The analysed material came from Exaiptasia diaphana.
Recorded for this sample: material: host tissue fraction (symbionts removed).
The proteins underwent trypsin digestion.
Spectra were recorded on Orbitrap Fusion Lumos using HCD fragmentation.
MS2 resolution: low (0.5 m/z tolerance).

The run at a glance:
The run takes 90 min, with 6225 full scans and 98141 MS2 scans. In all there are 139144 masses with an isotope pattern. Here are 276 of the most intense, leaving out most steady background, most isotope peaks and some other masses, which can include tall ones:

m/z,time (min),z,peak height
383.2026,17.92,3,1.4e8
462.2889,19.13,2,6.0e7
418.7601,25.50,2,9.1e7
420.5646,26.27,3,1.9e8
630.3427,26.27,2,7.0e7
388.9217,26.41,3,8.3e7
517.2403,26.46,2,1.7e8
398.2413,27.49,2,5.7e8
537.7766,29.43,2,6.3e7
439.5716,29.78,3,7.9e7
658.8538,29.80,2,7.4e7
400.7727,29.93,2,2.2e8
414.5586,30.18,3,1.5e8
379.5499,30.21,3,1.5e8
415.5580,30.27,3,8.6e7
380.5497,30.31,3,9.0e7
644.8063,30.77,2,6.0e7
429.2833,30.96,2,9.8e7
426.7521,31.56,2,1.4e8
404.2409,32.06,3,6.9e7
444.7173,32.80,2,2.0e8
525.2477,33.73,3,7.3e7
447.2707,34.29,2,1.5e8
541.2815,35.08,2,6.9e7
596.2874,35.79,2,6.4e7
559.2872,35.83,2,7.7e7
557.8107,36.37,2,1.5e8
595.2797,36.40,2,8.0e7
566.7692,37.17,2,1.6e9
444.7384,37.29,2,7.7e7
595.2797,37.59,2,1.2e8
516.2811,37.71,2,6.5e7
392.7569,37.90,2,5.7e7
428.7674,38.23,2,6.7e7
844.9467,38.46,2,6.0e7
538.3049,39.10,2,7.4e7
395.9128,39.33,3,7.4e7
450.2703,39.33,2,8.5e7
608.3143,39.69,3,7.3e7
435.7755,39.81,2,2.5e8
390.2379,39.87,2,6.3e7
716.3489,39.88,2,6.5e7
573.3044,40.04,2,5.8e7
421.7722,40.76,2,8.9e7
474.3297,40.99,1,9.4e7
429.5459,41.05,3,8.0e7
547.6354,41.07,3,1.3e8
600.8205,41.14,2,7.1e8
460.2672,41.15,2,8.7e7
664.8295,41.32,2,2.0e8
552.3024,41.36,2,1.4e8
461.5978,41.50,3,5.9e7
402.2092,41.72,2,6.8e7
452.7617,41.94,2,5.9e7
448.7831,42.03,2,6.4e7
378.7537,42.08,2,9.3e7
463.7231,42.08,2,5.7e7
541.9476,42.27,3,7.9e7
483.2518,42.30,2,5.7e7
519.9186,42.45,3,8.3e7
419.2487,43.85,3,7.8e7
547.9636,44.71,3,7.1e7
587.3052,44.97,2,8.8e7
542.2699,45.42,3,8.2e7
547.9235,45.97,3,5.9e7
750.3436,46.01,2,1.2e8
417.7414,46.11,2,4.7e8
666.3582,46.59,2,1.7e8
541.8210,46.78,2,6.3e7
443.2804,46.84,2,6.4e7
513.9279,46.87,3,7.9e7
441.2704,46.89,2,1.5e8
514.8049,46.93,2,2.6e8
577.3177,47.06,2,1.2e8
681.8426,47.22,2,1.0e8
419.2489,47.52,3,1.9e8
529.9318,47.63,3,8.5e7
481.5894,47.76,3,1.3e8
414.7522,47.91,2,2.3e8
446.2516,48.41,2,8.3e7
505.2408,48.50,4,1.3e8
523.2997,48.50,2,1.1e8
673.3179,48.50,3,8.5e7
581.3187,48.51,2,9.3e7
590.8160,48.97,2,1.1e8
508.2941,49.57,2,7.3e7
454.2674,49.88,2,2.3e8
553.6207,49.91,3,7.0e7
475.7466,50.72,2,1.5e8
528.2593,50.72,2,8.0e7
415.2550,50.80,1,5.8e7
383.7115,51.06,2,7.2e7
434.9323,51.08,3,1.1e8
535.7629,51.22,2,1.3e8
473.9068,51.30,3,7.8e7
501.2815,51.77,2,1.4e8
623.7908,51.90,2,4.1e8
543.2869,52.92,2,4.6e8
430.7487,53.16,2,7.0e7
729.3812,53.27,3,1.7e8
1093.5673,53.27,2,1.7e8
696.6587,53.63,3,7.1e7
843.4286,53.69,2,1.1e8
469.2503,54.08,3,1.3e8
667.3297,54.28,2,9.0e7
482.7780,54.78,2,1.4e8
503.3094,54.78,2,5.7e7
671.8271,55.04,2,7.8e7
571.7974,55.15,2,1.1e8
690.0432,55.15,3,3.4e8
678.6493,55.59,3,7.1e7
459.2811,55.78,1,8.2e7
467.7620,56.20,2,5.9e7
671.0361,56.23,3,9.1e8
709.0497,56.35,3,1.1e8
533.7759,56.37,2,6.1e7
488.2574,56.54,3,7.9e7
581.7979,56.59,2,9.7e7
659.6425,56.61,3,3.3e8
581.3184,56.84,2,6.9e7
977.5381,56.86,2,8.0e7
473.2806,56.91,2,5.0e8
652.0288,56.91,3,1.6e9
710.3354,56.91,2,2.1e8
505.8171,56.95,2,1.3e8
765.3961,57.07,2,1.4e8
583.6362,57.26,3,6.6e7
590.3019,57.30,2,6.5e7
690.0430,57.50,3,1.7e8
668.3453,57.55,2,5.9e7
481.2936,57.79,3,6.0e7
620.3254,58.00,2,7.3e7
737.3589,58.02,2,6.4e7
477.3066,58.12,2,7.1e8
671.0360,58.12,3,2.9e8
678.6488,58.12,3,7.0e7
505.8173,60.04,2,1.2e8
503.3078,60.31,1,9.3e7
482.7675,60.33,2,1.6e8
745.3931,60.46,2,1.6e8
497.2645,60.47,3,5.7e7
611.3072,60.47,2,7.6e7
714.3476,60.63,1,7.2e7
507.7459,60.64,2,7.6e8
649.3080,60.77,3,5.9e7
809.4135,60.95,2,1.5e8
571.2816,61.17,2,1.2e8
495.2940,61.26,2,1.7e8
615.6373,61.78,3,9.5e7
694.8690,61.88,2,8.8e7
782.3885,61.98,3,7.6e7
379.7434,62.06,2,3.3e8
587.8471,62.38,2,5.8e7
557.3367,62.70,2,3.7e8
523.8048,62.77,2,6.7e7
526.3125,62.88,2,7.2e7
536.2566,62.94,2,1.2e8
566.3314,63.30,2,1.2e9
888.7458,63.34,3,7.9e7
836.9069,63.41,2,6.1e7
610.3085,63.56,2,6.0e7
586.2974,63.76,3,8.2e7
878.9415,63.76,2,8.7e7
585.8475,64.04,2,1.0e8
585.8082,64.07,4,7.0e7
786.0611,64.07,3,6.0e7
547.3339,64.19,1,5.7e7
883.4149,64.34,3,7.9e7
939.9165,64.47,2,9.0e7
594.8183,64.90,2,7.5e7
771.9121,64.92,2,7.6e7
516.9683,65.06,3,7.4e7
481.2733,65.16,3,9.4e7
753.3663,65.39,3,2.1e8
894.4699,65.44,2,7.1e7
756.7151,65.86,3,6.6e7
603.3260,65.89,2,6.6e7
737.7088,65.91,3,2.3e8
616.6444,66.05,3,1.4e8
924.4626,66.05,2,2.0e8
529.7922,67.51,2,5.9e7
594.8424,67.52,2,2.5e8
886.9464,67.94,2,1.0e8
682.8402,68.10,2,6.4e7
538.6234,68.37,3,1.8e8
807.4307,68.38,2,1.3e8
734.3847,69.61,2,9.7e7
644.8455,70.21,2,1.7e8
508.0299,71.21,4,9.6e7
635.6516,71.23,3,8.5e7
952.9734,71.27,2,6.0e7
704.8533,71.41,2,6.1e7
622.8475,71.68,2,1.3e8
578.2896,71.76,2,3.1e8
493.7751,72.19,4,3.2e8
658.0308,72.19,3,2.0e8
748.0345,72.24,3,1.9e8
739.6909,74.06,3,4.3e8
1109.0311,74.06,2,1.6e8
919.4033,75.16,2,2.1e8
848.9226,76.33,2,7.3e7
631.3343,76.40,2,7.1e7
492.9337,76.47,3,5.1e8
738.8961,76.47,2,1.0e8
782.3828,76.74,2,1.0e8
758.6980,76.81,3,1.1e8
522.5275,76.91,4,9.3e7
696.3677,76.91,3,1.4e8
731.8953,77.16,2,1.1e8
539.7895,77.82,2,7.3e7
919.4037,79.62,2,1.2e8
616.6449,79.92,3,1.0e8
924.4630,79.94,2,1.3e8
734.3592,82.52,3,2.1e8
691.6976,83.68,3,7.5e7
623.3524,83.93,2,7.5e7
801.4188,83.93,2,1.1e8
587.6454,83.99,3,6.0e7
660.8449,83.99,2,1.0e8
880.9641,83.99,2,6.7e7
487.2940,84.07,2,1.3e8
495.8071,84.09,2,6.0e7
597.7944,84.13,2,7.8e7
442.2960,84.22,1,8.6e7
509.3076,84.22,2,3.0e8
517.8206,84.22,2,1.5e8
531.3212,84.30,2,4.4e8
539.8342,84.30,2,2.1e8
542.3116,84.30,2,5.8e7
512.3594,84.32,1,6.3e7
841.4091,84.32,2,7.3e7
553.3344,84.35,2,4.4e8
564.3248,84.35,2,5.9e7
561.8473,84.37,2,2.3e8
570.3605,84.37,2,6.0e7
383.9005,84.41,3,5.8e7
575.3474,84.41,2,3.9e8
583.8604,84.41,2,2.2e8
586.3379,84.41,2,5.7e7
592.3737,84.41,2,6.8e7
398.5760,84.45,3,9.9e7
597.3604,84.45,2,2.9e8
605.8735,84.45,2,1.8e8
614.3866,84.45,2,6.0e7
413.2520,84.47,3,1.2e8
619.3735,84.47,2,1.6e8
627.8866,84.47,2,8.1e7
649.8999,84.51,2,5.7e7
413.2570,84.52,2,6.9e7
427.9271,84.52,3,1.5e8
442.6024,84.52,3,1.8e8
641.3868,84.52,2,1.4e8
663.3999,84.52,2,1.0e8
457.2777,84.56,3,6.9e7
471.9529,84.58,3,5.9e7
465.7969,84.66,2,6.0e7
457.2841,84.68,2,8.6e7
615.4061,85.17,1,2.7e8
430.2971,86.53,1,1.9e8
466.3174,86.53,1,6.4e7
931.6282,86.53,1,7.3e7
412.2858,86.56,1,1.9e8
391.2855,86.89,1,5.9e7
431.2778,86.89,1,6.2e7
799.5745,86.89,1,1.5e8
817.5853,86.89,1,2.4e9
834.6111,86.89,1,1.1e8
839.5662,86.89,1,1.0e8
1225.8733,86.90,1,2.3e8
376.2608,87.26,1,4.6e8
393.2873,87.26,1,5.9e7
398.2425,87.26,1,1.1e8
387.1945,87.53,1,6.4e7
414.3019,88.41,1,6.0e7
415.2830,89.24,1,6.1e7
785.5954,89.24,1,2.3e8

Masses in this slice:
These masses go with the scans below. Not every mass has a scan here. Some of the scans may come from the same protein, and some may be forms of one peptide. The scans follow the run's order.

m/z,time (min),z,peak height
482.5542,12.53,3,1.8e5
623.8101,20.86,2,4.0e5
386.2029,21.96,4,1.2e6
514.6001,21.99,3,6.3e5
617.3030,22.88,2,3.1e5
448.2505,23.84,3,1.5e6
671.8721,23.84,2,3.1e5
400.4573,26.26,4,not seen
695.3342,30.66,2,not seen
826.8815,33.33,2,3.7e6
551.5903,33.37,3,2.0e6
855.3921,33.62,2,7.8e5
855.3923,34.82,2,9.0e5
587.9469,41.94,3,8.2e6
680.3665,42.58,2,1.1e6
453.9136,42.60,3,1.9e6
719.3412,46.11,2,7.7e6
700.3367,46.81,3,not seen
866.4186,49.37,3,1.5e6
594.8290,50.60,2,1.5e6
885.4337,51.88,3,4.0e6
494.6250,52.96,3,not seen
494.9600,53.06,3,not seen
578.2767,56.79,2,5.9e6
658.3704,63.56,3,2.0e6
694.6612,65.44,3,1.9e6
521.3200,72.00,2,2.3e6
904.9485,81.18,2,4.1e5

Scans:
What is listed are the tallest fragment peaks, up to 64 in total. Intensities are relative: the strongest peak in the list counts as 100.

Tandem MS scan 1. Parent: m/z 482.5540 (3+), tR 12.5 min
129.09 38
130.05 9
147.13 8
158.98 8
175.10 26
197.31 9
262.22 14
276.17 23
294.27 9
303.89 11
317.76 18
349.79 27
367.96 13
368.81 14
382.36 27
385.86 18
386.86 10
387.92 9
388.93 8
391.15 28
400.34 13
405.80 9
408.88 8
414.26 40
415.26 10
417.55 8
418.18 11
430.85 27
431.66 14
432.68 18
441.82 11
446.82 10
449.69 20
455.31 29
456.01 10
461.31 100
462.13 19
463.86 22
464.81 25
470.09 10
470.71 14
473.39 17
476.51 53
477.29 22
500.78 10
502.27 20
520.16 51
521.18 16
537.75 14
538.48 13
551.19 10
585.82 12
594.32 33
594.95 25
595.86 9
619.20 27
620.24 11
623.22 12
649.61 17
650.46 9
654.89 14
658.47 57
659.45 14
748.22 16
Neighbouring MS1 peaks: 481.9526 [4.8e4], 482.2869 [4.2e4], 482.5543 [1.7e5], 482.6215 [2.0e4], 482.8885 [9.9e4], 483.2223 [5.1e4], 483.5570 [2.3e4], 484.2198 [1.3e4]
Candidate sequences:
- HRQEM[Oxidation]EVESER (confident, 99%)
Fragment ions: {"175.10": "y(1)", "391.15": "y(3)", "520.16": "y(4)", "619.20": "y(5)", "748.22": "y(6)", "654.89": "y(10)^2", "551.19": "b(4)", "349.79": "b(5)^2", "414.26": "b(6)^2", "463.86": "b(7)^2", "276.17": "b(4)^2 or b(2)-18", "476.51": "p-18^3", "521.18": "y(4) 13C", "620.24": "y(5) 13C"}

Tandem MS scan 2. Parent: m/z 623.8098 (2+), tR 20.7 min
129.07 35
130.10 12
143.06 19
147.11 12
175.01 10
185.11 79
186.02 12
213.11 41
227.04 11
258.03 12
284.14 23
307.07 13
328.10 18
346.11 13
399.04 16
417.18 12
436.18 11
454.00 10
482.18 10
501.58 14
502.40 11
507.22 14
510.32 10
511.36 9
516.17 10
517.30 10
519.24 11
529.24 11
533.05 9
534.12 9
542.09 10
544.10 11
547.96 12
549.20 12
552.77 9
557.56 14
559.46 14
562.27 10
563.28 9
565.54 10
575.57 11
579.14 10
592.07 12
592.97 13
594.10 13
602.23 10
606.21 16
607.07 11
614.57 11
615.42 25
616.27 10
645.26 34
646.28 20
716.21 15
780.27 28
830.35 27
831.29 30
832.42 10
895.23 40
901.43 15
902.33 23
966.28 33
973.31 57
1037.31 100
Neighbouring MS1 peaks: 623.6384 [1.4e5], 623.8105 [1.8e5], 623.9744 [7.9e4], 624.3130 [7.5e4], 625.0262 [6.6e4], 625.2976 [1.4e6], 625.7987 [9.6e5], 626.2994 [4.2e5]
Candidate sequences:
- [Acetyl]-SDTAGKPIQC[Carbamidomethyl]K (confident, 99%)
Fragment ions: {"147.11": "y(1)", "307.07": "y(2)", "645.26": "y(5)", "830.35": "y(7)", "901.43": "y(8)", "559.46": "y(10)^2", "346.11": "b(3)", "602.23": "b(6)", "129.07": "y(1)-18", "227.04": "b(2)-18", "328.10": "b(3)-18", "399.04": "b(4)-18", "417.18": "b(4) or y(3)-18"}

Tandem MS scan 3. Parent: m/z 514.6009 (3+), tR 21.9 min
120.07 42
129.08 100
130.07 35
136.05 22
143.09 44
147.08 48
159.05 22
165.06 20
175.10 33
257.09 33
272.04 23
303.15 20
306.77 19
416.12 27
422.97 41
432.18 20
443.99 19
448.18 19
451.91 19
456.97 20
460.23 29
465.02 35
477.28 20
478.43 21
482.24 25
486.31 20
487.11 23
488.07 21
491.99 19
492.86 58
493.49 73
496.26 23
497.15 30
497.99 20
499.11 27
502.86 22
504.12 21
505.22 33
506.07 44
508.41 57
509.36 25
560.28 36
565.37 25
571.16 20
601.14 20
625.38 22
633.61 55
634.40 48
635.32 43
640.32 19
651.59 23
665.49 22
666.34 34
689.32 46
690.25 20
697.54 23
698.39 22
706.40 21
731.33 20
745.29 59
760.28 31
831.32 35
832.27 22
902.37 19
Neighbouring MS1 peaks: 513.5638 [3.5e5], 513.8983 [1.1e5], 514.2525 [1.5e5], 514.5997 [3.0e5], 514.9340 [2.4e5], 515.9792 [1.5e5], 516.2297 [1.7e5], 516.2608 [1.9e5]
Candidate sequences:
- FQHNLAAAEQEKR (confident, 99%)
Fragment ions: {"175.10": "y(1)", "303.15": "y(2)", "432.18": "y(3)", "560.28": "y(4)", "689.32": "y(5)", "760.28": "y(6)", "831.32": "y(7)", "416.12": "y(7)^2", "902.37": "y(8)", "451.91": "y(8)^2", "508.41": "y(9)^2", "565.37": "y(10)^2", "633.61": "y(11)^2", "422.97": "y(11)^3", "640.32": "b(5)", "491.99": "b(9)^2", "120.07": "imm(F)", "690.25": "y(5) 13C", "832.27": "y(7) 13C"}

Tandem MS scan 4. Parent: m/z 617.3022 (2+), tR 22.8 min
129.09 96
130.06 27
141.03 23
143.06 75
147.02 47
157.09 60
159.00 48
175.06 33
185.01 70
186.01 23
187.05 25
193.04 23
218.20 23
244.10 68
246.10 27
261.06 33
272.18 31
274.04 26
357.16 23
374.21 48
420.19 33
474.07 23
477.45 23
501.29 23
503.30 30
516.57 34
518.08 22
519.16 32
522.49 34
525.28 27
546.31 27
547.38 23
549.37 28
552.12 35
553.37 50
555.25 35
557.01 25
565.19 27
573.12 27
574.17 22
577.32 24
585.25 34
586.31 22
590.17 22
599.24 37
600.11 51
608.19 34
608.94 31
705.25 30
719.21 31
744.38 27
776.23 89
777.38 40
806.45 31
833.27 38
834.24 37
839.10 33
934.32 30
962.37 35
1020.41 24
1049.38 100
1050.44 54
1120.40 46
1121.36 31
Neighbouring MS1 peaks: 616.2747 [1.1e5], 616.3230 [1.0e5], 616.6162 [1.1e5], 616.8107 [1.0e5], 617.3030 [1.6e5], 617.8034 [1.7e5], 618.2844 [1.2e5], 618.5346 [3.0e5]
Candidate sequences:
- IASEGAE[Carbamidomethyl]VSDAK (tentative, 50%)
- IASE[Carbamidomethyl]GAEVSDAK (doubtful, 25%)
- something else (doubtful, 25%)
The site of the modification is ambiguous.
Fragment ions, assuming the first: {"147.02": "y(1)", "218.20": "y(2)", "420.19": "y(4)", "519.16": "y(5)", "705.25": "y(6)", "776.23": "y(7)", "833.27": "y(8)", "962.37": "y(9)", "1049.38": "y(10)", "525.28": "y(10)^2", "1120.40": "y(11)", "185.01": "b(2)", "272.18": "b(3)", "129.09": "y(1)-18", "157.09": "a(2)", "244.10": "a(3)", "608.19": "p-18^2", "777.38": "y(7) 13C", "1050.44": "y(10) 13C", "1121.36": "y(11) 13C"}

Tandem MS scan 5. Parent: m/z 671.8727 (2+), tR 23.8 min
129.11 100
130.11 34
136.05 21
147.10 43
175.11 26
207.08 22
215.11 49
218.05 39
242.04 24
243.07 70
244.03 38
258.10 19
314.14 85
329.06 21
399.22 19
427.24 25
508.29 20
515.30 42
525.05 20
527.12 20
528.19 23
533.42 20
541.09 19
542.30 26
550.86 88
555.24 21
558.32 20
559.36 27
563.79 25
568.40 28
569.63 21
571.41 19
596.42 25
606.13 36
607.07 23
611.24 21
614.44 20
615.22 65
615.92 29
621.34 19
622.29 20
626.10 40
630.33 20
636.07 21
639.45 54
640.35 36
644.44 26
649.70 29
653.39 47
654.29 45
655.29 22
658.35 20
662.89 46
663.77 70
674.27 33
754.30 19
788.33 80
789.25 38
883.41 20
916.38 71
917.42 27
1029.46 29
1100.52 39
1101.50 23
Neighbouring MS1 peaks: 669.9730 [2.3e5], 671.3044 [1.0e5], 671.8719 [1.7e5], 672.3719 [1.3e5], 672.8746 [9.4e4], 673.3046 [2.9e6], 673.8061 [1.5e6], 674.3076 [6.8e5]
Candidate sequences:
- LEALKNAQQEAK (confident, 99%)
Fragment ions: {"147.10": "y(1)", "218.05": "y(2)", "674.27": "y(6)", "788.33": "y(7)", "916.38": "y(8)", "1029.46": "y(9)", "515.30": "y(9)^2", "1100.52": "y(10)", "550.86": "y(10)^2", "615.22": "y(11)^2", "243.07": "b(2)", "314.14": "b(3)", "427.24": "b(4)", "555.24": "b(5)", "129.11": "y(1)-18", "215.11": "a(2)", "399.22": "a(4)", "662.89": "p-18^2", "663.77": "p-17^2", "789.25": "y(7) 13C", "917.42": "y(8) 13C", "1101.50": "y(10) 13C"}

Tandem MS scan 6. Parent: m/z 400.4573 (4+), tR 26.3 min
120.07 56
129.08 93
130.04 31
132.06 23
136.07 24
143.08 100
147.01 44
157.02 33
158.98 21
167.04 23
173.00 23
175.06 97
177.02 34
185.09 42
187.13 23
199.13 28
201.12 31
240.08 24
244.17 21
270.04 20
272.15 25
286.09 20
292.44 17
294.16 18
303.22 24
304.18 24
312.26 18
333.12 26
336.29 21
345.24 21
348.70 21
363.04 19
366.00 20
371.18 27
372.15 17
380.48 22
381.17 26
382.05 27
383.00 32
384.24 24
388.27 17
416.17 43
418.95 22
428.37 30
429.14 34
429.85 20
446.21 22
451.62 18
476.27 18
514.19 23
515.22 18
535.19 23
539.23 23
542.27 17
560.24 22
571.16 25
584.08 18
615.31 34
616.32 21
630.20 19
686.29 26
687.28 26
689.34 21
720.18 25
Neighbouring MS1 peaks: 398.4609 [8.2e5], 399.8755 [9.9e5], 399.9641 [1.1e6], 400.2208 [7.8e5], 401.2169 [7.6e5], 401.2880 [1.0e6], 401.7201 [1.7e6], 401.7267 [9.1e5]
Against scan 3, this peptide measures about 57.02 Da heavier. Recurring here: that scan's y(1), y(2), y(4), y(5) and y(7)^2.
Candidate sequences:
- [Carbamidomethyl]-FQHNLAAAEQEKR (leaning, 65%)
- FQH[Carbamidomethyl]NLAAAEQEKR (doubtful, 5%)
- something else (doubtful, 30%)
The site of the modification is ambiguous.
Fragment ions, assuming the first: {"175.06": "y(1)", "303.22": "y(2)", "560.24": "y(4)", "689.34": "y(5)", "416.17": "y(7)^2", "333.12": "b(2)", "157.02": "y(1)-18", "177.02": "a(1)", "120.07": "imm(F)"}

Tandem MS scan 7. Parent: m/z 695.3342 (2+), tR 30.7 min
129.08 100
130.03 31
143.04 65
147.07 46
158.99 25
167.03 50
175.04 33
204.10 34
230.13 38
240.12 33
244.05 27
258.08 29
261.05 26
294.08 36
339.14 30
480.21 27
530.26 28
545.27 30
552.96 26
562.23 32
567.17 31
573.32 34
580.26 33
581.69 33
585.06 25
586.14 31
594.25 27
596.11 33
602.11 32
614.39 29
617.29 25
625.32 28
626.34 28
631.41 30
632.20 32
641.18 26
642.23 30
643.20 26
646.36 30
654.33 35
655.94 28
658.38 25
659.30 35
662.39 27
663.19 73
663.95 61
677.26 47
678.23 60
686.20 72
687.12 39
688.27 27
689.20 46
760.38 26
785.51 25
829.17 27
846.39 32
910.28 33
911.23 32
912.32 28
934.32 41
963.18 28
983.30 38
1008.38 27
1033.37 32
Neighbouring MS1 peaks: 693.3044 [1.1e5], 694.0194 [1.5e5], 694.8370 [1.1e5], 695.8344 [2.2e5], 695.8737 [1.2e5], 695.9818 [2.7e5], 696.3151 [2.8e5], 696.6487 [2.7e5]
Candidate sequences:
- NNGH[Carbamidomethyl]SPTFAIM[Oxidation]K (tentative, 55%)
- [Carbamidomethyl]-NNGHSPTFAIM[Oxidation]K (doubtful, 15%)
- something else (doubtful, 30%)
The site of the modification is ambiguous.
Fragment ions, assuming the first: {"147.07": "y(1)", "294.08": "y(2)", "625.32": "y(5)", "910.28": "y(8)", "552.96": "y(9)^2", "480.21": "b(4)", "567.17": "b(5)", "983.30": "b(9)", "129.08": "y(1)-18", "258.08": "a(3)", "686.20": "p-18^2"}

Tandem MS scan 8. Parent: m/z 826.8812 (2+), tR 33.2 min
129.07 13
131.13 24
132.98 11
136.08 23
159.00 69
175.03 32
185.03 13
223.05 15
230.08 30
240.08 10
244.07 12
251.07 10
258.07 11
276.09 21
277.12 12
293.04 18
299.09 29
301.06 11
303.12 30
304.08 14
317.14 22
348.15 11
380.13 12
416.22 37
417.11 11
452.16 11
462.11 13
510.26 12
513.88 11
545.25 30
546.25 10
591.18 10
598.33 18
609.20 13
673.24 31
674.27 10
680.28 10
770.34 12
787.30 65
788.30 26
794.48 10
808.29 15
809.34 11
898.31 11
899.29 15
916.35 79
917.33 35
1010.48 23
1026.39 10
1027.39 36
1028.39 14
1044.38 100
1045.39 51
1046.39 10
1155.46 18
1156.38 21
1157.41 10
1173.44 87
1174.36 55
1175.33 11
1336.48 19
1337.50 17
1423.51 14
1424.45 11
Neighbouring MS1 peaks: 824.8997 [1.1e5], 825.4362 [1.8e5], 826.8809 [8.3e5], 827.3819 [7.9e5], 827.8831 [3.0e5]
Candidate sequences:
- SAASYEQENQELQR (confident, 99%)
Fragment ions: {"175.03": "y(1)", "303.12": "y(2)", "416.22": "y(3)", "545.25": "y(4)", "673.24": "y(5)", "787.30": "y(6)", "916.35": "y(7)", "1044.38": "y(8)", "1173.44": "y(9)", "1336.48": "y(10)", "1423.51": "y(11)", "159.00": "b(2)", "230.08": "b(3)", "317.14": "b(4)", "609.20": "b(6)", "770.34": "y(6)-17", "898.31": "y(7)-18", "899.29": "y(7)-17", "1026.39": "y(8)-18", "1027.39": "y(8)-17", "1155.46": "y(9)-18", "299.09": "b(4)-18", "462.11": "b(5)-18", "591.18": "b(6)-18", "131.13": "a(2)", "452.16": "a(5)", "136.08": "imm(Y)", "417.11": "y(3) 13C", "546.25": "y(4) 13C", "674.27": "y(5) 13C", "788.30": "y(6) 13C", "917.33": "y(7) 13C", "1028.39": "y(8)-17 13C", "1045.39": "y(8) 13C", "1174.36": "y(9) 13C", "1337.50": "y(10) 13C", "1424.45": "y(11) 13C"}

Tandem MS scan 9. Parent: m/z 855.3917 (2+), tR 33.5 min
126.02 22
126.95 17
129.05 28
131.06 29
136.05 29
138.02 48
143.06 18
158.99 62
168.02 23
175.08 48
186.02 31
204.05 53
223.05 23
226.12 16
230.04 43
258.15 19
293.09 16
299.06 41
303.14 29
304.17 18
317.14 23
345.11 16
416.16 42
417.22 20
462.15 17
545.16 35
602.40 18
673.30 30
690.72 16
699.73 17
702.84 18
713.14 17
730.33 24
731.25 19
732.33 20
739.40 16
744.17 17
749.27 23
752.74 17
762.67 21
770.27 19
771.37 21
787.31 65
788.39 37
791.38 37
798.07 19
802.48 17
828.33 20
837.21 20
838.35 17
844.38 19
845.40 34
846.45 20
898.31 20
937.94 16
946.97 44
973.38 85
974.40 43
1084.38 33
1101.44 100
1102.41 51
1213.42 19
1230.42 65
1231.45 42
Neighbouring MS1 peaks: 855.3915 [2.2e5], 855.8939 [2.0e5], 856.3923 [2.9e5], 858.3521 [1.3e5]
Candidate sequences:
- SAASYEQENQE[Carbamidomethyl]LQR (tentative, 40%)
- SAASYEQE[Carbamidomethyl]NQELQR (doubtful, 30%)
- something else (doubtful, 30%)
The site of the modification is ambiguous.
Fragment ions, assuming the first: {"175.08": "y(1)", "303.14": "y(2)", "416.16": "y(3)", "602.40": "y(4)", "730.33": "y(5)", "844.38": "y(6)", "973.38": "y(7)", "1101.44": "y(8)", "1230.42": "y(9)", "158.99": "b(2)", "230.04": "b(3)", "317.14": "b(4)", "299.06": "b(4)-18", "462.15": "b(5)-18", "131.06": "a(2)", "136.05": "imm(Y)", "974.40": "y(7) 13C", "1102.41": "y(8) 13C", "1231.45": "y(9) 13C"}

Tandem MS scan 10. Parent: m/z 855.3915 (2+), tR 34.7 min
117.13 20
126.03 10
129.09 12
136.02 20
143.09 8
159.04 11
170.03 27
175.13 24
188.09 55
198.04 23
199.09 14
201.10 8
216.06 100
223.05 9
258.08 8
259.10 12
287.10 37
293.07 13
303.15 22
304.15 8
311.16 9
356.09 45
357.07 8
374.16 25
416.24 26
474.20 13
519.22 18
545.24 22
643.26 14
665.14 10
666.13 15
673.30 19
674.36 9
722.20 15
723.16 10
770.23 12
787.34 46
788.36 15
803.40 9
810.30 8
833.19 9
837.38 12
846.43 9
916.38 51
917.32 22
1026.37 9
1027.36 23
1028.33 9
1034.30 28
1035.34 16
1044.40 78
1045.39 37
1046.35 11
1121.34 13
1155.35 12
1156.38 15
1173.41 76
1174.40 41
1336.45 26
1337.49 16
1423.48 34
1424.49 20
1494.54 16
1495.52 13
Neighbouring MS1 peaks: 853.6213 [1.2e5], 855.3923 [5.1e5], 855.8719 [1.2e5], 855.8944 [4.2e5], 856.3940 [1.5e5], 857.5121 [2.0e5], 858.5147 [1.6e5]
Against scan 8, this peptide measures about 57.02 Da heavier. The peaks in common include scan 8's y(4), y(5), y(6), y(7), y(8), y(9), y(10) and y(11). Moved by the same mass: scan 8's b(2) to 216.06, b(3) to 287.10, b(4) to 374.16, b(6) to 666.13.
Candidate sequences:
- [Carbamidomethyl]-SAASYEQENQELQR (leaning, 70%)
- something else (doubtful, 30%)
Fragment ions: {"175.13": "y(1)", "303.15": "y(2)", "416.24": "y(3)", "545.24": "y(4)", "673.30": "y(5)", "787.34": "y(6)", "916.38": "y(7)", "1044.40": "y(8)", "1173.41": "y(9)", "1336.45": "y(10)", "1423.48": "y(11)", "1494.54": "y(12)", "216.06": "b(2)", "287.10": "b(3)", "374.16": "b(4)", "666.13": "b(6)", "770.23": "y(6)-17", "198.04": "b(2)-18", "356.09": "b(4)-18", "519.22": "b(5)-18", "117.13": "a(1)", "188.09": "a(2)", "259.10": "a(3)", "846.43": "p-18^2", "136.02": "imm(Y)", "357.07": "b(4)-18 13C", "674.36": "y(5) 13C", "788.36": "y(6) 13C", "917.32": "y(7) 13C", "1045.39": "y(8) 13C", "1174.40": "y(9) 13C", "1337.49": "y(10) 13C", "1424.49": "y(11) 13C", "1495.52": "y(12) 13C"}

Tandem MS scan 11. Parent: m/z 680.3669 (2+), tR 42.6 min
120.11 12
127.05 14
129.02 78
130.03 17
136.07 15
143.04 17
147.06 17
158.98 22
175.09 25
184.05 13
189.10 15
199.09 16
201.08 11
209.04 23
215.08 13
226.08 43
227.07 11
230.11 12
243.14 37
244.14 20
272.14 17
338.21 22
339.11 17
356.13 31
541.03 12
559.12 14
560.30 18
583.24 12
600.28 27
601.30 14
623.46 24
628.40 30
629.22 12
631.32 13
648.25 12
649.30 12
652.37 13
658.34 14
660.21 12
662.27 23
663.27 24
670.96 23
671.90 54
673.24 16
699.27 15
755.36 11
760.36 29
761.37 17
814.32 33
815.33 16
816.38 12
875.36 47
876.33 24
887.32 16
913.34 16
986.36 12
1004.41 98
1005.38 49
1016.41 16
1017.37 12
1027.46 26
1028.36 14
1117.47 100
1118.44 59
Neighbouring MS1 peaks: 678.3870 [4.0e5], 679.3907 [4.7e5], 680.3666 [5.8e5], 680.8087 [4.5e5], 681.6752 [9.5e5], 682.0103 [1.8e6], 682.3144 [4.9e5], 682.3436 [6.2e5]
Candidate sequences:
- NKLEDSLNTVAR (confident, 99%)
Fragment ions: {"175.09": "y(1)", "560.30": "y(5)", "673.24": "y(6)", "760.36": "y(7)", "875.36": "y(8)", "1004.41": "y(9)", "1117.47": "y(10)", "623.46": "y(11)^2", "243.14": "b(2)", "356.13": "b(3)", "600.28": "b(5)", "226.08": "b(2)-17", "338.21": "b(3)-18", "583.24": "b(5)-17", "215.08": "a(2)", "601.30": "b(5) 13C", "761.37": "y(7) 13C", "876.33": "y(8) 13C", "1005.38": "y(9) 13C", "1118.44": "y(10) 13C"}

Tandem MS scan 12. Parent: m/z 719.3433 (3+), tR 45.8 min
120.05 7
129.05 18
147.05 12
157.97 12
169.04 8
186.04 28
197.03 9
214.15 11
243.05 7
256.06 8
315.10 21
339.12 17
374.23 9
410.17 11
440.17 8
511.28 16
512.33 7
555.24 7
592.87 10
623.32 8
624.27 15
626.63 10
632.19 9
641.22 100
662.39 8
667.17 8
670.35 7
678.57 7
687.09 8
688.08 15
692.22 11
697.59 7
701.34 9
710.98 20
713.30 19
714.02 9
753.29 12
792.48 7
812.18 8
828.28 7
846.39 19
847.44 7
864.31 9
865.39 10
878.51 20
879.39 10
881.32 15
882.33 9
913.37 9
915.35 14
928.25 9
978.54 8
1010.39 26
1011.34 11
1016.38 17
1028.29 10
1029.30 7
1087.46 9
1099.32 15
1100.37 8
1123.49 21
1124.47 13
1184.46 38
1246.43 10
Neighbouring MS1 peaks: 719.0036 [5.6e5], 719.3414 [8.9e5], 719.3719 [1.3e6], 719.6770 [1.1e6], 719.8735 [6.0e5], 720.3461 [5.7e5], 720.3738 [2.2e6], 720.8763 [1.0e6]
Candidate sequences:
- QLNALNQQFADTEQDH[Carbamidomethyl]AR (doubtful, 35%)
- something else (leaning, 65%)
Fragment ions: {"440.17": "y(3)", "555.24": "y(4)", "812.18": "y(6)", "913.37": "y(7)", "1028.29": "y(8)", "1099.32": "y(9)", "1246.43": "y(10)", "624.27": "y(10)^2", "688.08": "y(11)^2", "865.39": "y(14)^2", "1010.39": "y(8)-18", "339.12": "b(3)-17", "410.17": "b(4)-17", "792.48": "b(14)-18^2", "214.15": "a(2) or b(4)^2", "120.05": "imm(F)", "1011.34": "y(8)-18 13C", "1029.30": "y(8) 13C", "1100.37": "y(9) 13C"}

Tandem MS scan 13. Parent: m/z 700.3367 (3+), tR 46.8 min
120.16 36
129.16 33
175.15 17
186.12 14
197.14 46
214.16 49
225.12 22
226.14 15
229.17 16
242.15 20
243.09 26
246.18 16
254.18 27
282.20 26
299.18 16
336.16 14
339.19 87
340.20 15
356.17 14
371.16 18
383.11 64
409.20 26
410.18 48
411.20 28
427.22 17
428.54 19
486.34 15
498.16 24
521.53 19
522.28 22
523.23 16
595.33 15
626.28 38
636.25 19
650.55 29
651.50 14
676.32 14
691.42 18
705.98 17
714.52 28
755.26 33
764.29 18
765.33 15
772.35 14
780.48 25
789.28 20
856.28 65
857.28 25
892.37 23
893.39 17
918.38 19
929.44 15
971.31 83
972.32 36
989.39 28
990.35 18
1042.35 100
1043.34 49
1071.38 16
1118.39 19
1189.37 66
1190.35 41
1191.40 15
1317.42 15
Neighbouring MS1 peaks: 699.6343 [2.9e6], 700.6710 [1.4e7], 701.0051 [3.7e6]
Candidate sequences:
- QLNALNQQFADTEQDHAR (confident, 99%)
Fragment ions: {"175.15": "y(1)", "246.18": "y(2)", "383.11": "y(3)", "498.16": "y(4)", "626.28": "y(5)", "755.26": "y(6)", "856.28": "y(7)", "971.31": "y(8)", "486.34": "y(8)^2", "1042.35": "y(9)", "521.53": "y(9)^2", "1189.37": "y(10)", "595.33": "y(10)^2", "1317.42": "y(11)", "780.48": "y(13)^2", "929.44": "y(16)^2", "242.15": "b(2)", "356.17": "b(3)", "427.22": "b(4)", "225.12": "b(2)-17", "409.20": "b(4)-18", "636.25": "b(6)-18", "764.29": "b(7)-18", "892.37": "b(8)-18", "918.38": "b(16)-18^2", "214.16": "a(2)", "120.16": "imm(F)", "857.28": "y(7) 13C", "972.32": "y(8) 13C", "1043.34": "y(9) 13C", "1190.35": "y(10) 13C"}

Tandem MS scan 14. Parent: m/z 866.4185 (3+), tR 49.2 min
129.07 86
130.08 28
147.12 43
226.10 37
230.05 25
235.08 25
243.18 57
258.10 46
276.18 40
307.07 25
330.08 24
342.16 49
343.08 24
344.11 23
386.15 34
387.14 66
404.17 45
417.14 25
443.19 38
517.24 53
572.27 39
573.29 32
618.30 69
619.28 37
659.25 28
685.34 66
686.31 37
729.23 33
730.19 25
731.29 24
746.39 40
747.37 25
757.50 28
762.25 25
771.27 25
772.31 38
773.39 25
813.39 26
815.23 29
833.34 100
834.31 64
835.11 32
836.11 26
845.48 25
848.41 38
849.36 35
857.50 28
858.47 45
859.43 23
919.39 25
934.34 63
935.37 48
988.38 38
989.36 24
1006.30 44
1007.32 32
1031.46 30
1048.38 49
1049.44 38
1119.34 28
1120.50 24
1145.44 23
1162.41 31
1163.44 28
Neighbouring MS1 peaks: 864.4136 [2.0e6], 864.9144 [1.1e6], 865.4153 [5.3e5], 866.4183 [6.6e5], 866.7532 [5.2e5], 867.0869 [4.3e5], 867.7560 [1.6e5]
Candidate sequences:
- NKVTELSM[Oxidation]SLNDSNNTSQTLQEK (confident, 99%)
Fragment ions: {"147.12": "y(1)", "276.18": "y(2)", "404.17": "y(3)", "517.24": "y(4)", "618.30": "y(5)", "746.39": "y(6)", "833.34": "y(7)", "417.14": "y(7)^2", "934.34": "y(8)", "1048.38": "y(9)", "1162.41": "y(10)", "243.18": "b(2)", "342.16": "b(3)", "443.19": "b(4)", "572.27": "b(5)", "685.34": "b(6)", "772.31": "b(7)", "919.39": "b(8)", "1006.30": "b(9)", "129.07": "y(1)-18", "1145.44": "y(10)-17", "226.10": "b(2)-17", "387.14": "b(7)^2 or y(3)-17", "619.28": "y(5) 13C", "686.31": "b(6) 13C", "773.39": "b(7) 13C", "834.31": "y(7) 13C", "935.37": "y(8) 13C", "1007.32": "b(9) 13C", "1049.44": "y(9) 13C", "1163.44": "y(10) 13C"}

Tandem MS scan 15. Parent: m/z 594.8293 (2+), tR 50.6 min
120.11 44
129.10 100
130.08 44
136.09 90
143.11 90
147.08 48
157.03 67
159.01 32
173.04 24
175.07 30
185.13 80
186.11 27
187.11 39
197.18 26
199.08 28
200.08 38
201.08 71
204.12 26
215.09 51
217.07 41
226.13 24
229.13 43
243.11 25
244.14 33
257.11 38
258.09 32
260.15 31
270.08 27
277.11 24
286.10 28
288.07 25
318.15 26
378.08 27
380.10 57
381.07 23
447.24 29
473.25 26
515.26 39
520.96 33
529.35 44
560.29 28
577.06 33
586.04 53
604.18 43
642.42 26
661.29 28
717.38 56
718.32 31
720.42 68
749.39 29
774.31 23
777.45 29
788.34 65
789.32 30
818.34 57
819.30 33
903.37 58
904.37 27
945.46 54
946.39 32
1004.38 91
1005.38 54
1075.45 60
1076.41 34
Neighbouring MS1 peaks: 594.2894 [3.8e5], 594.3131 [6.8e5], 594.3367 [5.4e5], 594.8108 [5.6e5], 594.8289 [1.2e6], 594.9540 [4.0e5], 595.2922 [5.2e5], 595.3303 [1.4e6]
Candidate sequences:
- IATDALNTLEK (confident, 99%)
Fragment ions: {"147.08": "y(1)", "604.18": "y(5)", "717.38": "y(6)", "788.34": "y(7)", "903.37": "y(8)", "1004.38": "y(9)", "1075.45": "y(10)", "185.13": "b(2)", "286.10": "b(3)", "473.25": "y(4)-17", "157.03": "a(2)", "586.04": "p-18^2", "718.32": "y(6) 13C", "789.32": "y(7) 13C", "904.37": "y(8) 13C", "1005.38": "y(9) 13C", "1076.41": "y(10) 13C"}

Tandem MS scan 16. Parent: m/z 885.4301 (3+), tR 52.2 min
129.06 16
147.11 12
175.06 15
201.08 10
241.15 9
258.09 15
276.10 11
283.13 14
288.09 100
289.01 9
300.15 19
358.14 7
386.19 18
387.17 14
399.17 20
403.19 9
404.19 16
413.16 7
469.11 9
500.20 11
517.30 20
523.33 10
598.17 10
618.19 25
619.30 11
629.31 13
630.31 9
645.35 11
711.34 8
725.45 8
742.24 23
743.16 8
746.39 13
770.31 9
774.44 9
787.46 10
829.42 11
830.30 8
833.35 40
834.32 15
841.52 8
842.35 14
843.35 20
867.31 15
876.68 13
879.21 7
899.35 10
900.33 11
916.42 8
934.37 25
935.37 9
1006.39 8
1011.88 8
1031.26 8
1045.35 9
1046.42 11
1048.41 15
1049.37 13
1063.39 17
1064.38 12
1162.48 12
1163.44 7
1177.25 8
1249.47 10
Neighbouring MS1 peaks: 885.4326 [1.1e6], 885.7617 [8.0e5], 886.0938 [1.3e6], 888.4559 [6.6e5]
Relative to scan 14, this peptide measures about 57.03 Da heavier. Recurring here: scan 14's y(3), y(4), y(5), y(6), y(7), y(8), y(9) and y(10). Shifted by that mass: scan 14's b(2) to 300.15, b(3) to 399.17, b(4) to 500.20, b(5) to 629.31, b(6) to 742.24.
Candidate sequences:
- [Carbamidomethyl]-NKVTELSM[Oxidation]SLNDSNNTSQTLQEK (leaning, 70%)
- something else (doubtful, 30%)
Fragment ions: {"147.11": "y(1)", "276.10": "y(2)", "404.19": "y(3)", "517.30": "y(4)", "618.19": "y(5)", "746.39": "y(6)", "833.35": "y(7)", "934.37": "y(8)", "1048.41": "y(9)", "1162.48": "y(10)", "1249.47": "y(11)", "300.15": "b(2)", "399.17": "b(3)", "500.20": "b(4)", "629.31": "b(5)", "742.24": "b(6)", "829.42": "b(7)", "1063.39": "b(9)", "129.06": "y(1)-18", "258.09": "y(2)-18", "916.42": "y(8)-18", "787.46": "y(14)-18^2", "725.45": "b(6)-17", "1045.35": "b(9)-18", "1046.42": "b(9)-17", "619.30": "y(5) 13C", "743.16": "b(6) 13C", "834.32": "y(7) 13C", "935.37": "y(8) 13C", "1049.37": "y(9) 13C", "1064.38": "b(9) 13C", "1163.44": "y(10) 13C"}

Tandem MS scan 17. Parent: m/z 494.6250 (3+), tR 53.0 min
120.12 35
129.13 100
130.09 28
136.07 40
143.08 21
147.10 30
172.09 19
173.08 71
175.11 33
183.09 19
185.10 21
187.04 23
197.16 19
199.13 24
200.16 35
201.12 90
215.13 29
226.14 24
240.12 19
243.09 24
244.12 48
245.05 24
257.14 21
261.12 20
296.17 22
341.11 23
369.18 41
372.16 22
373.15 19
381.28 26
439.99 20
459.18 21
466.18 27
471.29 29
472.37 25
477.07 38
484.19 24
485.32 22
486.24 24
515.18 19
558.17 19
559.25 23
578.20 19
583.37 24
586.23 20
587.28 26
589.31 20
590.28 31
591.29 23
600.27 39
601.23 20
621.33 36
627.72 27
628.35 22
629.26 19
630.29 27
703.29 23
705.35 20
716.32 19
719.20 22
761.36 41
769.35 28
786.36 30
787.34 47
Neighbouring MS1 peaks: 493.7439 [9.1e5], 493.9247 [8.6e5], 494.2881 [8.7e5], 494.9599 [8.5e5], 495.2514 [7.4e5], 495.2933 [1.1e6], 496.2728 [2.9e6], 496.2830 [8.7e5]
Candidate sequences:
- KPLSIETIEVGAPK (fairly confident, 90%)
Fragment ions: {"147.10": "y(1)", "244.12": "y(2)", "372.16": "y(4)", "471.29": "y(5)", "600.27": "y(6)", "226.14": "b(2)", "769.35": "b(7)", "129.13": "y(1)-18", "601.23": "y(6) 13C"}

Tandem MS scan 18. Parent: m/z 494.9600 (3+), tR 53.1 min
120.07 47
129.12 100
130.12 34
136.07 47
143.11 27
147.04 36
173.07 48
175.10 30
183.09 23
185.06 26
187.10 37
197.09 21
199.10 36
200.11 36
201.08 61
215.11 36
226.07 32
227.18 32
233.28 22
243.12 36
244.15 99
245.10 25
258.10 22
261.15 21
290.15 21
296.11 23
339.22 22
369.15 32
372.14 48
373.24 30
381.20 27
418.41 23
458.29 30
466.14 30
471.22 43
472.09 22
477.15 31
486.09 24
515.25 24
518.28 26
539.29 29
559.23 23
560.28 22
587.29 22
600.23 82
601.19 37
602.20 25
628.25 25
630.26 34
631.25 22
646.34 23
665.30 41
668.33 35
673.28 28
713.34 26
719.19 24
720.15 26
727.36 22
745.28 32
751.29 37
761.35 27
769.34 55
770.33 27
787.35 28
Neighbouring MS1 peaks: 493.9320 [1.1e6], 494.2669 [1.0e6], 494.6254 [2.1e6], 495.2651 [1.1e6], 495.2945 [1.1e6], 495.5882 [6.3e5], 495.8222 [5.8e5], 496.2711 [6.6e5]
Candidate sequences:
- KPLSIETIEVGAPK with an M+1 precursor (confident, 99%)
Fragment ions: {"147.04": "y(1)", "244.15": "y(2)", "372.14": "y(4)", "471.22": "y(5)", "600.23": "y(6)", "713.34": "y(7)", "226.07": "b(2)", "339.22": "b(3)", "539.29": "b(5)", "769.34": "b(7)", "668.33": "b(6) or b(13)^2", "601.19": "y(6) 13C", "770.33": "b(7) 13C"}

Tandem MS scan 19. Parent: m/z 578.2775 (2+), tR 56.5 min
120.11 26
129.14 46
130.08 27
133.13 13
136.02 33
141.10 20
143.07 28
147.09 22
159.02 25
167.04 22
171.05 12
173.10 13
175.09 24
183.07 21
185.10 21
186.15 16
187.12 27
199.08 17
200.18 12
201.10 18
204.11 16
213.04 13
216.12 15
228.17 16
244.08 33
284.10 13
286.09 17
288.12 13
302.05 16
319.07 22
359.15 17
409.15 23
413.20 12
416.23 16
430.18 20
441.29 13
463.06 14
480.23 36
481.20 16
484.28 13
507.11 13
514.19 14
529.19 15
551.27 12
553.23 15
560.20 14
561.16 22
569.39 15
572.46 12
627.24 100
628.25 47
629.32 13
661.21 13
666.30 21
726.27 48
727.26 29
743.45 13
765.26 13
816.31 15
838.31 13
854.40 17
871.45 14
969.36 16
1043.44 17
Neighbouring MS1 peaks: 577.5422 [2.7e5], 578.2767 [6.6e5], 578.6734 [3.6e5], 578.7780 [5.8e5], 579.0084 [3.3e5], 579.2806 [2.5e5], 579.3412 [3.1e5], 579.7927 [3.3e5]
Candidate sequences:
- ADDQVFASFR (confident, 98%)
Fragment ions: {"175.09": "y(1)", "409.15": "y(3)", "480.23": "y(4)", "627.24": "y(5)", "726.27": "y(6)", "854.40": "y(7)", "969.36": "y(8)", "187.12": "b(2)", "302.05": "b(3)", "430.18": "b(4)", "529.19": "b(5)", "284.10": "b(3)-18", "413.20": "b(4)-17", "816.31": "b(8)-18", "159.02": "a(2)", "569.39": "p-18^2", "120.11": "imm(F)", "628.25": "y(5) 13C", "727.26": "y(6) 13C"}

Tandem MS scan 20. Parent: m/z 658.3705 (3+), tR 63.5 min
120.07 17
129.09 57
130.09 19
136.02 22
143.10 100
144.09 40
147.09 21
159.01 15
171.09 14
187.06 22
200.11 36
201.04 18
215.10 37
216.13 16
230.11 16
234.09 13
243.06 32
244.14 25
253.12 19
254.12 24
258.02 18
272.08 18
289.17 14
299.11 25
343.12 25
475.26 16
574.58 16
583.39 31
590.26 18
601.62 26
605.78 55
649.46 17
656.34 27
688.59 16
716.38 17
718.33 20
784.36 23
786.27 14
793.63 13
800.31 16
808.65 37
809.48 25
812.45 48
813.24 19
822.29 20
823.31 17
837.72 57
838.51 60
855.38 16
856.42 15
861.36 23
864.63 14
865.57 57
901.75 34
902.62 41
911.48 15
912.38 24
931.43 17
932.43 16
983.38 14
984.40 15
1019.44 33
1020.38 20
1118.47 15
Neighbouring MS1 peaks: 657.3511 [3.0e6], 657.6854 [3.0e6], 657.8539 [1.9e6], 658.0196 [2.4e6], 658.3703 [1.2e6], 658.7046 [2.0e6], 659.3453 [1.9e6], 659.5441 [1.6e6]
Candidate sequences:
- [Carbamidomethyl]-IKGLEEQVSTLKDQLSK (leaning, 80%)
- something else (doubtful, 20%)
Fragment ions: {"147.09": "y(1)", "234.09": "y(2)", "475.26": "y(4)", "590.26": "y(5)", "718.33": "y(6)", "1019.44": "y(9)", "1118.47": "y(10)", "688.59": "y(12)^2", "837.72": "y(15)^2", "901.75": "y(16)^2", "171.09": "b(1)", "299.11": "b(2)", "855.38": "b(7)", "129.09": "y(1)-18", "143.10": "a(1)", "1020.38": "y(9) 13C"}

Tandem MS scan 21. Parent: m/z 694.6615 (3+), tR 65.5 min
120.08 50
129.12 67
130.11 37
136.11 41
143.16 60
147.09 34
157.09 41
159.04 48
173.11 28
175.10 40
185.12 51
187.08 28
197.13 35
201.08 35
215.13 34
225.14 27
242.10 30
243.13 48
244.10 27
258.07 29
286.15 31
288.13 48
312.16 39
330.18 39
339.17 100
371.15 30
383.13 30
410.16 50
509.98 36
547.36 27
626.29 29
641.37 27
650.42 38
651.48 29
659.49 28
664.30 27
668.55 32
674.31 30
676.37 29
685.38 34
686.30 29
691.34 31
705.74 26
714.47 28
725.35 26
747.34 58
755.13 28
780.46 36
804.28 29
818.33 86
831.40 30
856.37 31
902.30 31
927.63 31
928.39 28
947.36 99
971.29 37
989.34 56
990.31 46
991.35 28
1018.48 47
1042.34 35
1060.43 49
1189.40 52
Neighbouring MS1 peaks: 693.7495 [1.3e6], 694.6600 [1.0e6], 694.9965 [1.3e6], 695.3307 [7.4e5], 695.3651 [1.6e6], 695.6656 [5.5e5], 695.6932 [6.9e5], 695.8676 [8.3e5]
Relative to scan 13, this peptide measures about 17.03 Da lighter. Shared peaks include scan 13's y(1), y(3), y(5), y(7), y(8), y(9), y(10) and y(13)^2. Shifted by that mass: that scan's b(2) to 225.14, b(3) to 339.17, b(4) to 410.16.
Candidate sequences:
- [Gln->pyro-Glu]-QLNALNQQFADTEQDHAR (confident, 99%)
Fragment ions: {"175.10": "y(1)", "383.13": "y(3)", "626.29": "y(5)", "856.37": "y(7)", "971.29": "y(8)", "1042.34": "y(9)", "1189.40": "y(10)", "659.49": "y(11)^2", "780.46": "y(13)^2", "225.14": "b(2)", "339.17": "b(3)", "410.16": "b(4)", "664.30": "b(12)^2", "157.09": "y(1)-18", "714.47": "y(12)-18^2", "747.34": "b(7)-18", "547.36": "b(10)-18^2", "197.13": "a(2)", "120.08": "imm(F)"}

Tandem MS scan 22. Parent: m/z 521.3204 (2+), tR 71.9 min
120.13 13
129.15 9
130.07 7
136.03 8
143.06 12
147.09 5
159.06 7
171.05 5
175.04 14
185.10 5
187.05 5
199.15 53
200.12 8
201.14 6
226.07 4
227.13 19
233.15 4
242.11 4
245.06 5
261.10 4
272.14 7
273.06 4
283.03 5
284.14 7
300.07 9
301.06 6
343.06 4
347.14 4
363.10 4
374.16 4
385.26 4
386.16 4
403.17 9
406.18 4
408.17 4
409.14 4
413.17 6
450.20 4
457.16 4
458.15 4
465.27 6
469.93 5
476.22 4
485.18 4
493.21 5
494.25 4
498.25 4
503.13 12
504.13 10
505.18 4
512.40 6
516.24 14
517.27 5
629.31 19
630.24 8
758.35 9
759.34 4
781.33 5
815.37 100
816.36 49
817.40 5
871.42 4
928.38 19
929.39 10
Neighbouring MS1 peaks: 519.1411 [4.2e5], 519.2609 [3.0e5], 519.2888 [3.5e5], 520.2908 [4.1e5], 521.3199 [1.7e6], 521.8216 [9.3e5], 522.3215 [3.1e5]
Candidate sequences:
- LLGELLLDR (fairly confident, 95%)
Fragment ions: {"175.04": "y(1)", "403.17": "y(3)", "516.24": "y(4)", "629.31": "y(5)", "758.35": "y(6)", "815.37": "y(7)", "408.17": "y(7)^2", "928.38": "y(8)", "227.13": "b(2)", "284.14": "b(3)", "413.17": "b(4)", "272.14": "y(2)-18", "199.15": "a(2)", "517.27": "y(4) 13C", "630.24": "y(5) 13C", "759.34": "y(6) 13C", "816.36": "y(7) 13C", "929.39": "y(8) 13C"}

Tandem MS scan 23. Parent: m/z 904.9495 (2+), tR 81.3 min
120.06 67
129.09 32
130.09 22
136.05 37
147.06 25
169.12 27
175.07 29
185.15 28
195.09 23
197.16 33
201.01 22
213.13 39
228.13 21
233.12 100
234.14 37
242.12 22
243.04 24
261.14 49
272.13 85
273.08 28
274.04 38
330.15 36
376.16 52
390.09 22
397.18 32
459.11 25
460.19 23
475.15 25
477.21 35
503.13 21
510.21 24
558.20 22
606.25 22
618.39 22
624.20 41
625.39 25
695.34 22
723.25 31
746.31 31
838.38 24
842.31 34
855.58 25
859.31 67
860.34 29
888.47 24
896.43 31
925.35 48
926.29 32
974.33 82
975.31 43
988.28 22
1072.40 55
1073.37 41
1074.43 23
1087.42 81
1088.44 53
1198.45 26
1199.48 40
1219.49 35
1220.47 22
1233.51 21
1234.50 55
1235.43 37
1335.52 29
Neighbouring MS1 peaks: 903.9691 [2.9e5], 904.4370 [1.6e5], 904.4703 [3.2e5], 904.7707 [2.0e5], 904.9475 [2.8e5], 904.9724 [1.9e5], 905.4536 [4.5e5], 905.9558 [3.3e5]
Candidate sequences:
- FISNQFFSDVNLYSK (confident, 99%)
Fragment ions: {"147.06": "y(1)", "397.18": "y(3)", "510.21": "y(4)", "624.20": "y(5)", "723.25": "y(6)", "838.38": "y(7)", "925.35": "y(8)", "1072.40": "y(9)", "1219.49": "y(10)", "261.14": "b(2)", "129.09": "y(1)-18", "606.25": "y(5)-18", "243.04": "b(2)-18", "330.15": "b(3)-18", "233.12": "a(2)", "136.05": "imm(Y)", "926.29": "y(8) 13C", "1073.37": "y(9) 13C", "1220.47": "y(10) 13C"}

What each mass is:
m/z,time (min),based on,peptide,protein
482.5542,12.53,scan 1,HRQEM[Oxidation]EVESER,Rootletin-like coiled-coil domain-containing protein (A0A913X998)
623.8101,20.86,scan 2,[Acetyl]-SDTAGKPIQC[Carbamidomethyl]K,S-(hydroxymethyl)glutathione dehydrogenase (A0A913XAR3)
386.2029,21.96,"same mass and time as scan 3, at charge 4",FQHNLAAAEQEKR,Rootletin-like coiled-coil domain-containing protein (A0A913X998)
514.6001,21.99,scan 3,FQHNLAAAEQEKR,Rootletin-like coiled-coil domain-containing protein (A0A913X998)
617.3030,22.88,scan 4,IASEGAE[Carbamidomethyl]VSDAK (only a guess),"Carbonic anhydrase (A0A913YWS2), if the peptide is right"
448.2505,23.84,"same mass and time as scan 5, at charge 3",LEALKNAQQEAK,Rootletin-like coiled-coil domain-containing protein (A0A913X998)
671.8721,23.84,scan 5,LEALKNAQQEAK,Rootletin-like coiled-coil domain-containing protein (A0A913X998)
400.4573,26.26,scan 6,[Carbamidomethyl]-FQHNLAAAEQEKR (uncertain),"Rootletin-like coiled-coil domain-containing protein (A0A913X998), if the peptide is right"
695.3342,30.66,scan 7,NNGH[Carbamidomethyl]SPTFAIM[Oxidation]K (uncertain),"Carbonic anhydrase (A0A913YWS2), if the peptide is right"
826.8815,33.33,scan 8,SAASYEQENQELQR,Rootletin-like coiled-coil domain-containing protein (A0A913X998)
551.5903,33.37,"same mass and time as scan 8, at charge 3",SAASYEQENQELQR,Rootletin-like coiled-coil domain-containing protein (A0A913X998)
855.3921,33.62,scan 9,SAASYEQENQE[Carbamidomethyl]LQR (only a guess),"Rootletin-like coiled-coil domain-containing protein (A0A913X998), if the peptide is right"
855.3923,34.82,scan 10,[Carbamidomethyl]-SAASYEQENQELQR (uncertain),"Rootletin-like coiled-coil domain-containing protein (A0A913X998), if the peptide is right"
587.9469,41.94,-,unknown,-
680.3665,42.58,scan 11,NKLEDSLNTVAR,Rootletin-like coiled-coil domain-containing protein (A0A913X998)
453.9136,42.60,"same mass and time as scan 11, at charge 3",NKLEDSLNTVAR,Rootletin-like coiled-coil domain-containing protein (A0A913X998)
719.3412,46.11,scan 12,QLNALNQQFADTEQDH[Carbamidomethyl]AR (only a guess),"Rootletin-like coiled-coil domain-containing protein (A0A913X998), if the peptide is right"
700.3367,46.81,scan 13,QLNALNQQFADTEQDHAR,Rootletin-like coiled-coil domain-containing protein (A0A913X998)
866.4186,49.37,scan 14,NKVTELSM[Oxidation]SLNDSNNTSQTLQEK,Rootletin-like coiled-coil domain-containing protein (A0A913X998)
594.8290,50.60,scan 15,IATDALNTLEK,Uncharacterized protein (A0A913XH38)
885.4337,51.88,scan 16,[Carbamidomethyl]-NKVTELSM[Oxidation]SLNDSNNTSQTLQEK (uncertain),"Rootletin-like coiled-coil domain-containing protein (A0A913X998), if the peptide is right"
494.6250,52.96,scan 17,KPLSIETIEVGAPK,S-(hydroxymethyl)glutathione dehydrogenase (A0A913XAR3)
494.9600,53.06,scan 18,KPLSIETIEVGAPK with an M+1 precursor,S-(hydroxymethyl)glutathione dehydrogenase (A0A913XAR3)
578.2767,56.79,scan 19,ADDQVFASFR,Carbonic anhydrase (A0A913YWS2)
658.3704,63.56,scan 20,[Carbamidomethyl]-IKGLEEQVSTLKDQLSK (uncertain),"Rootletin-like coiled-coil domain-containing protein (A0A913X998), if the peptide is right"
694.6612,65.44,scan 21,[Gln->pyro-Glu]-QLNALNQQFADTEQDHAR,Rootletin-like coiled-coil domain-containing protein (A0A913X998)
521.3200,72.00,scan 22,LLGELLLDR,Uncharacterized protein (A0A913XH38)
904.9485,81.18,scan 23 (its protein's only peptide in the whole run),FISNQFFSDVNLYSK,alpha-mannosidase (A0A913XGX4) (rests on one peptide)

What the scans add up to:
- Scans 1, 3, 5, 8, 11, 13, 14 and 21: 7 peptides of Rootletin-like coiled-coil domain-containing protein (A0A913X998). These scans cover residues 1780-1802, 1824-1835, 1904-1916, 1963-1994, 2003-2013 and 2076-2087 of its 2159 residues. Scans 6, 9, 10, 12, 16 and 20 may belong here too.
- Scans 2, 17 and 18: 2 peptides of S-(hydroxymethyl)glutathione dehydrogenase (A0A913XAR3). These scans cover residues 2-12 and 21-34 of its 377 residues.
- Scans 15 and 22: 2 peptides of Uncharacterized protein (A0A913XH38). These scans cover residues 39-49 and 253-261 of its 358 residues.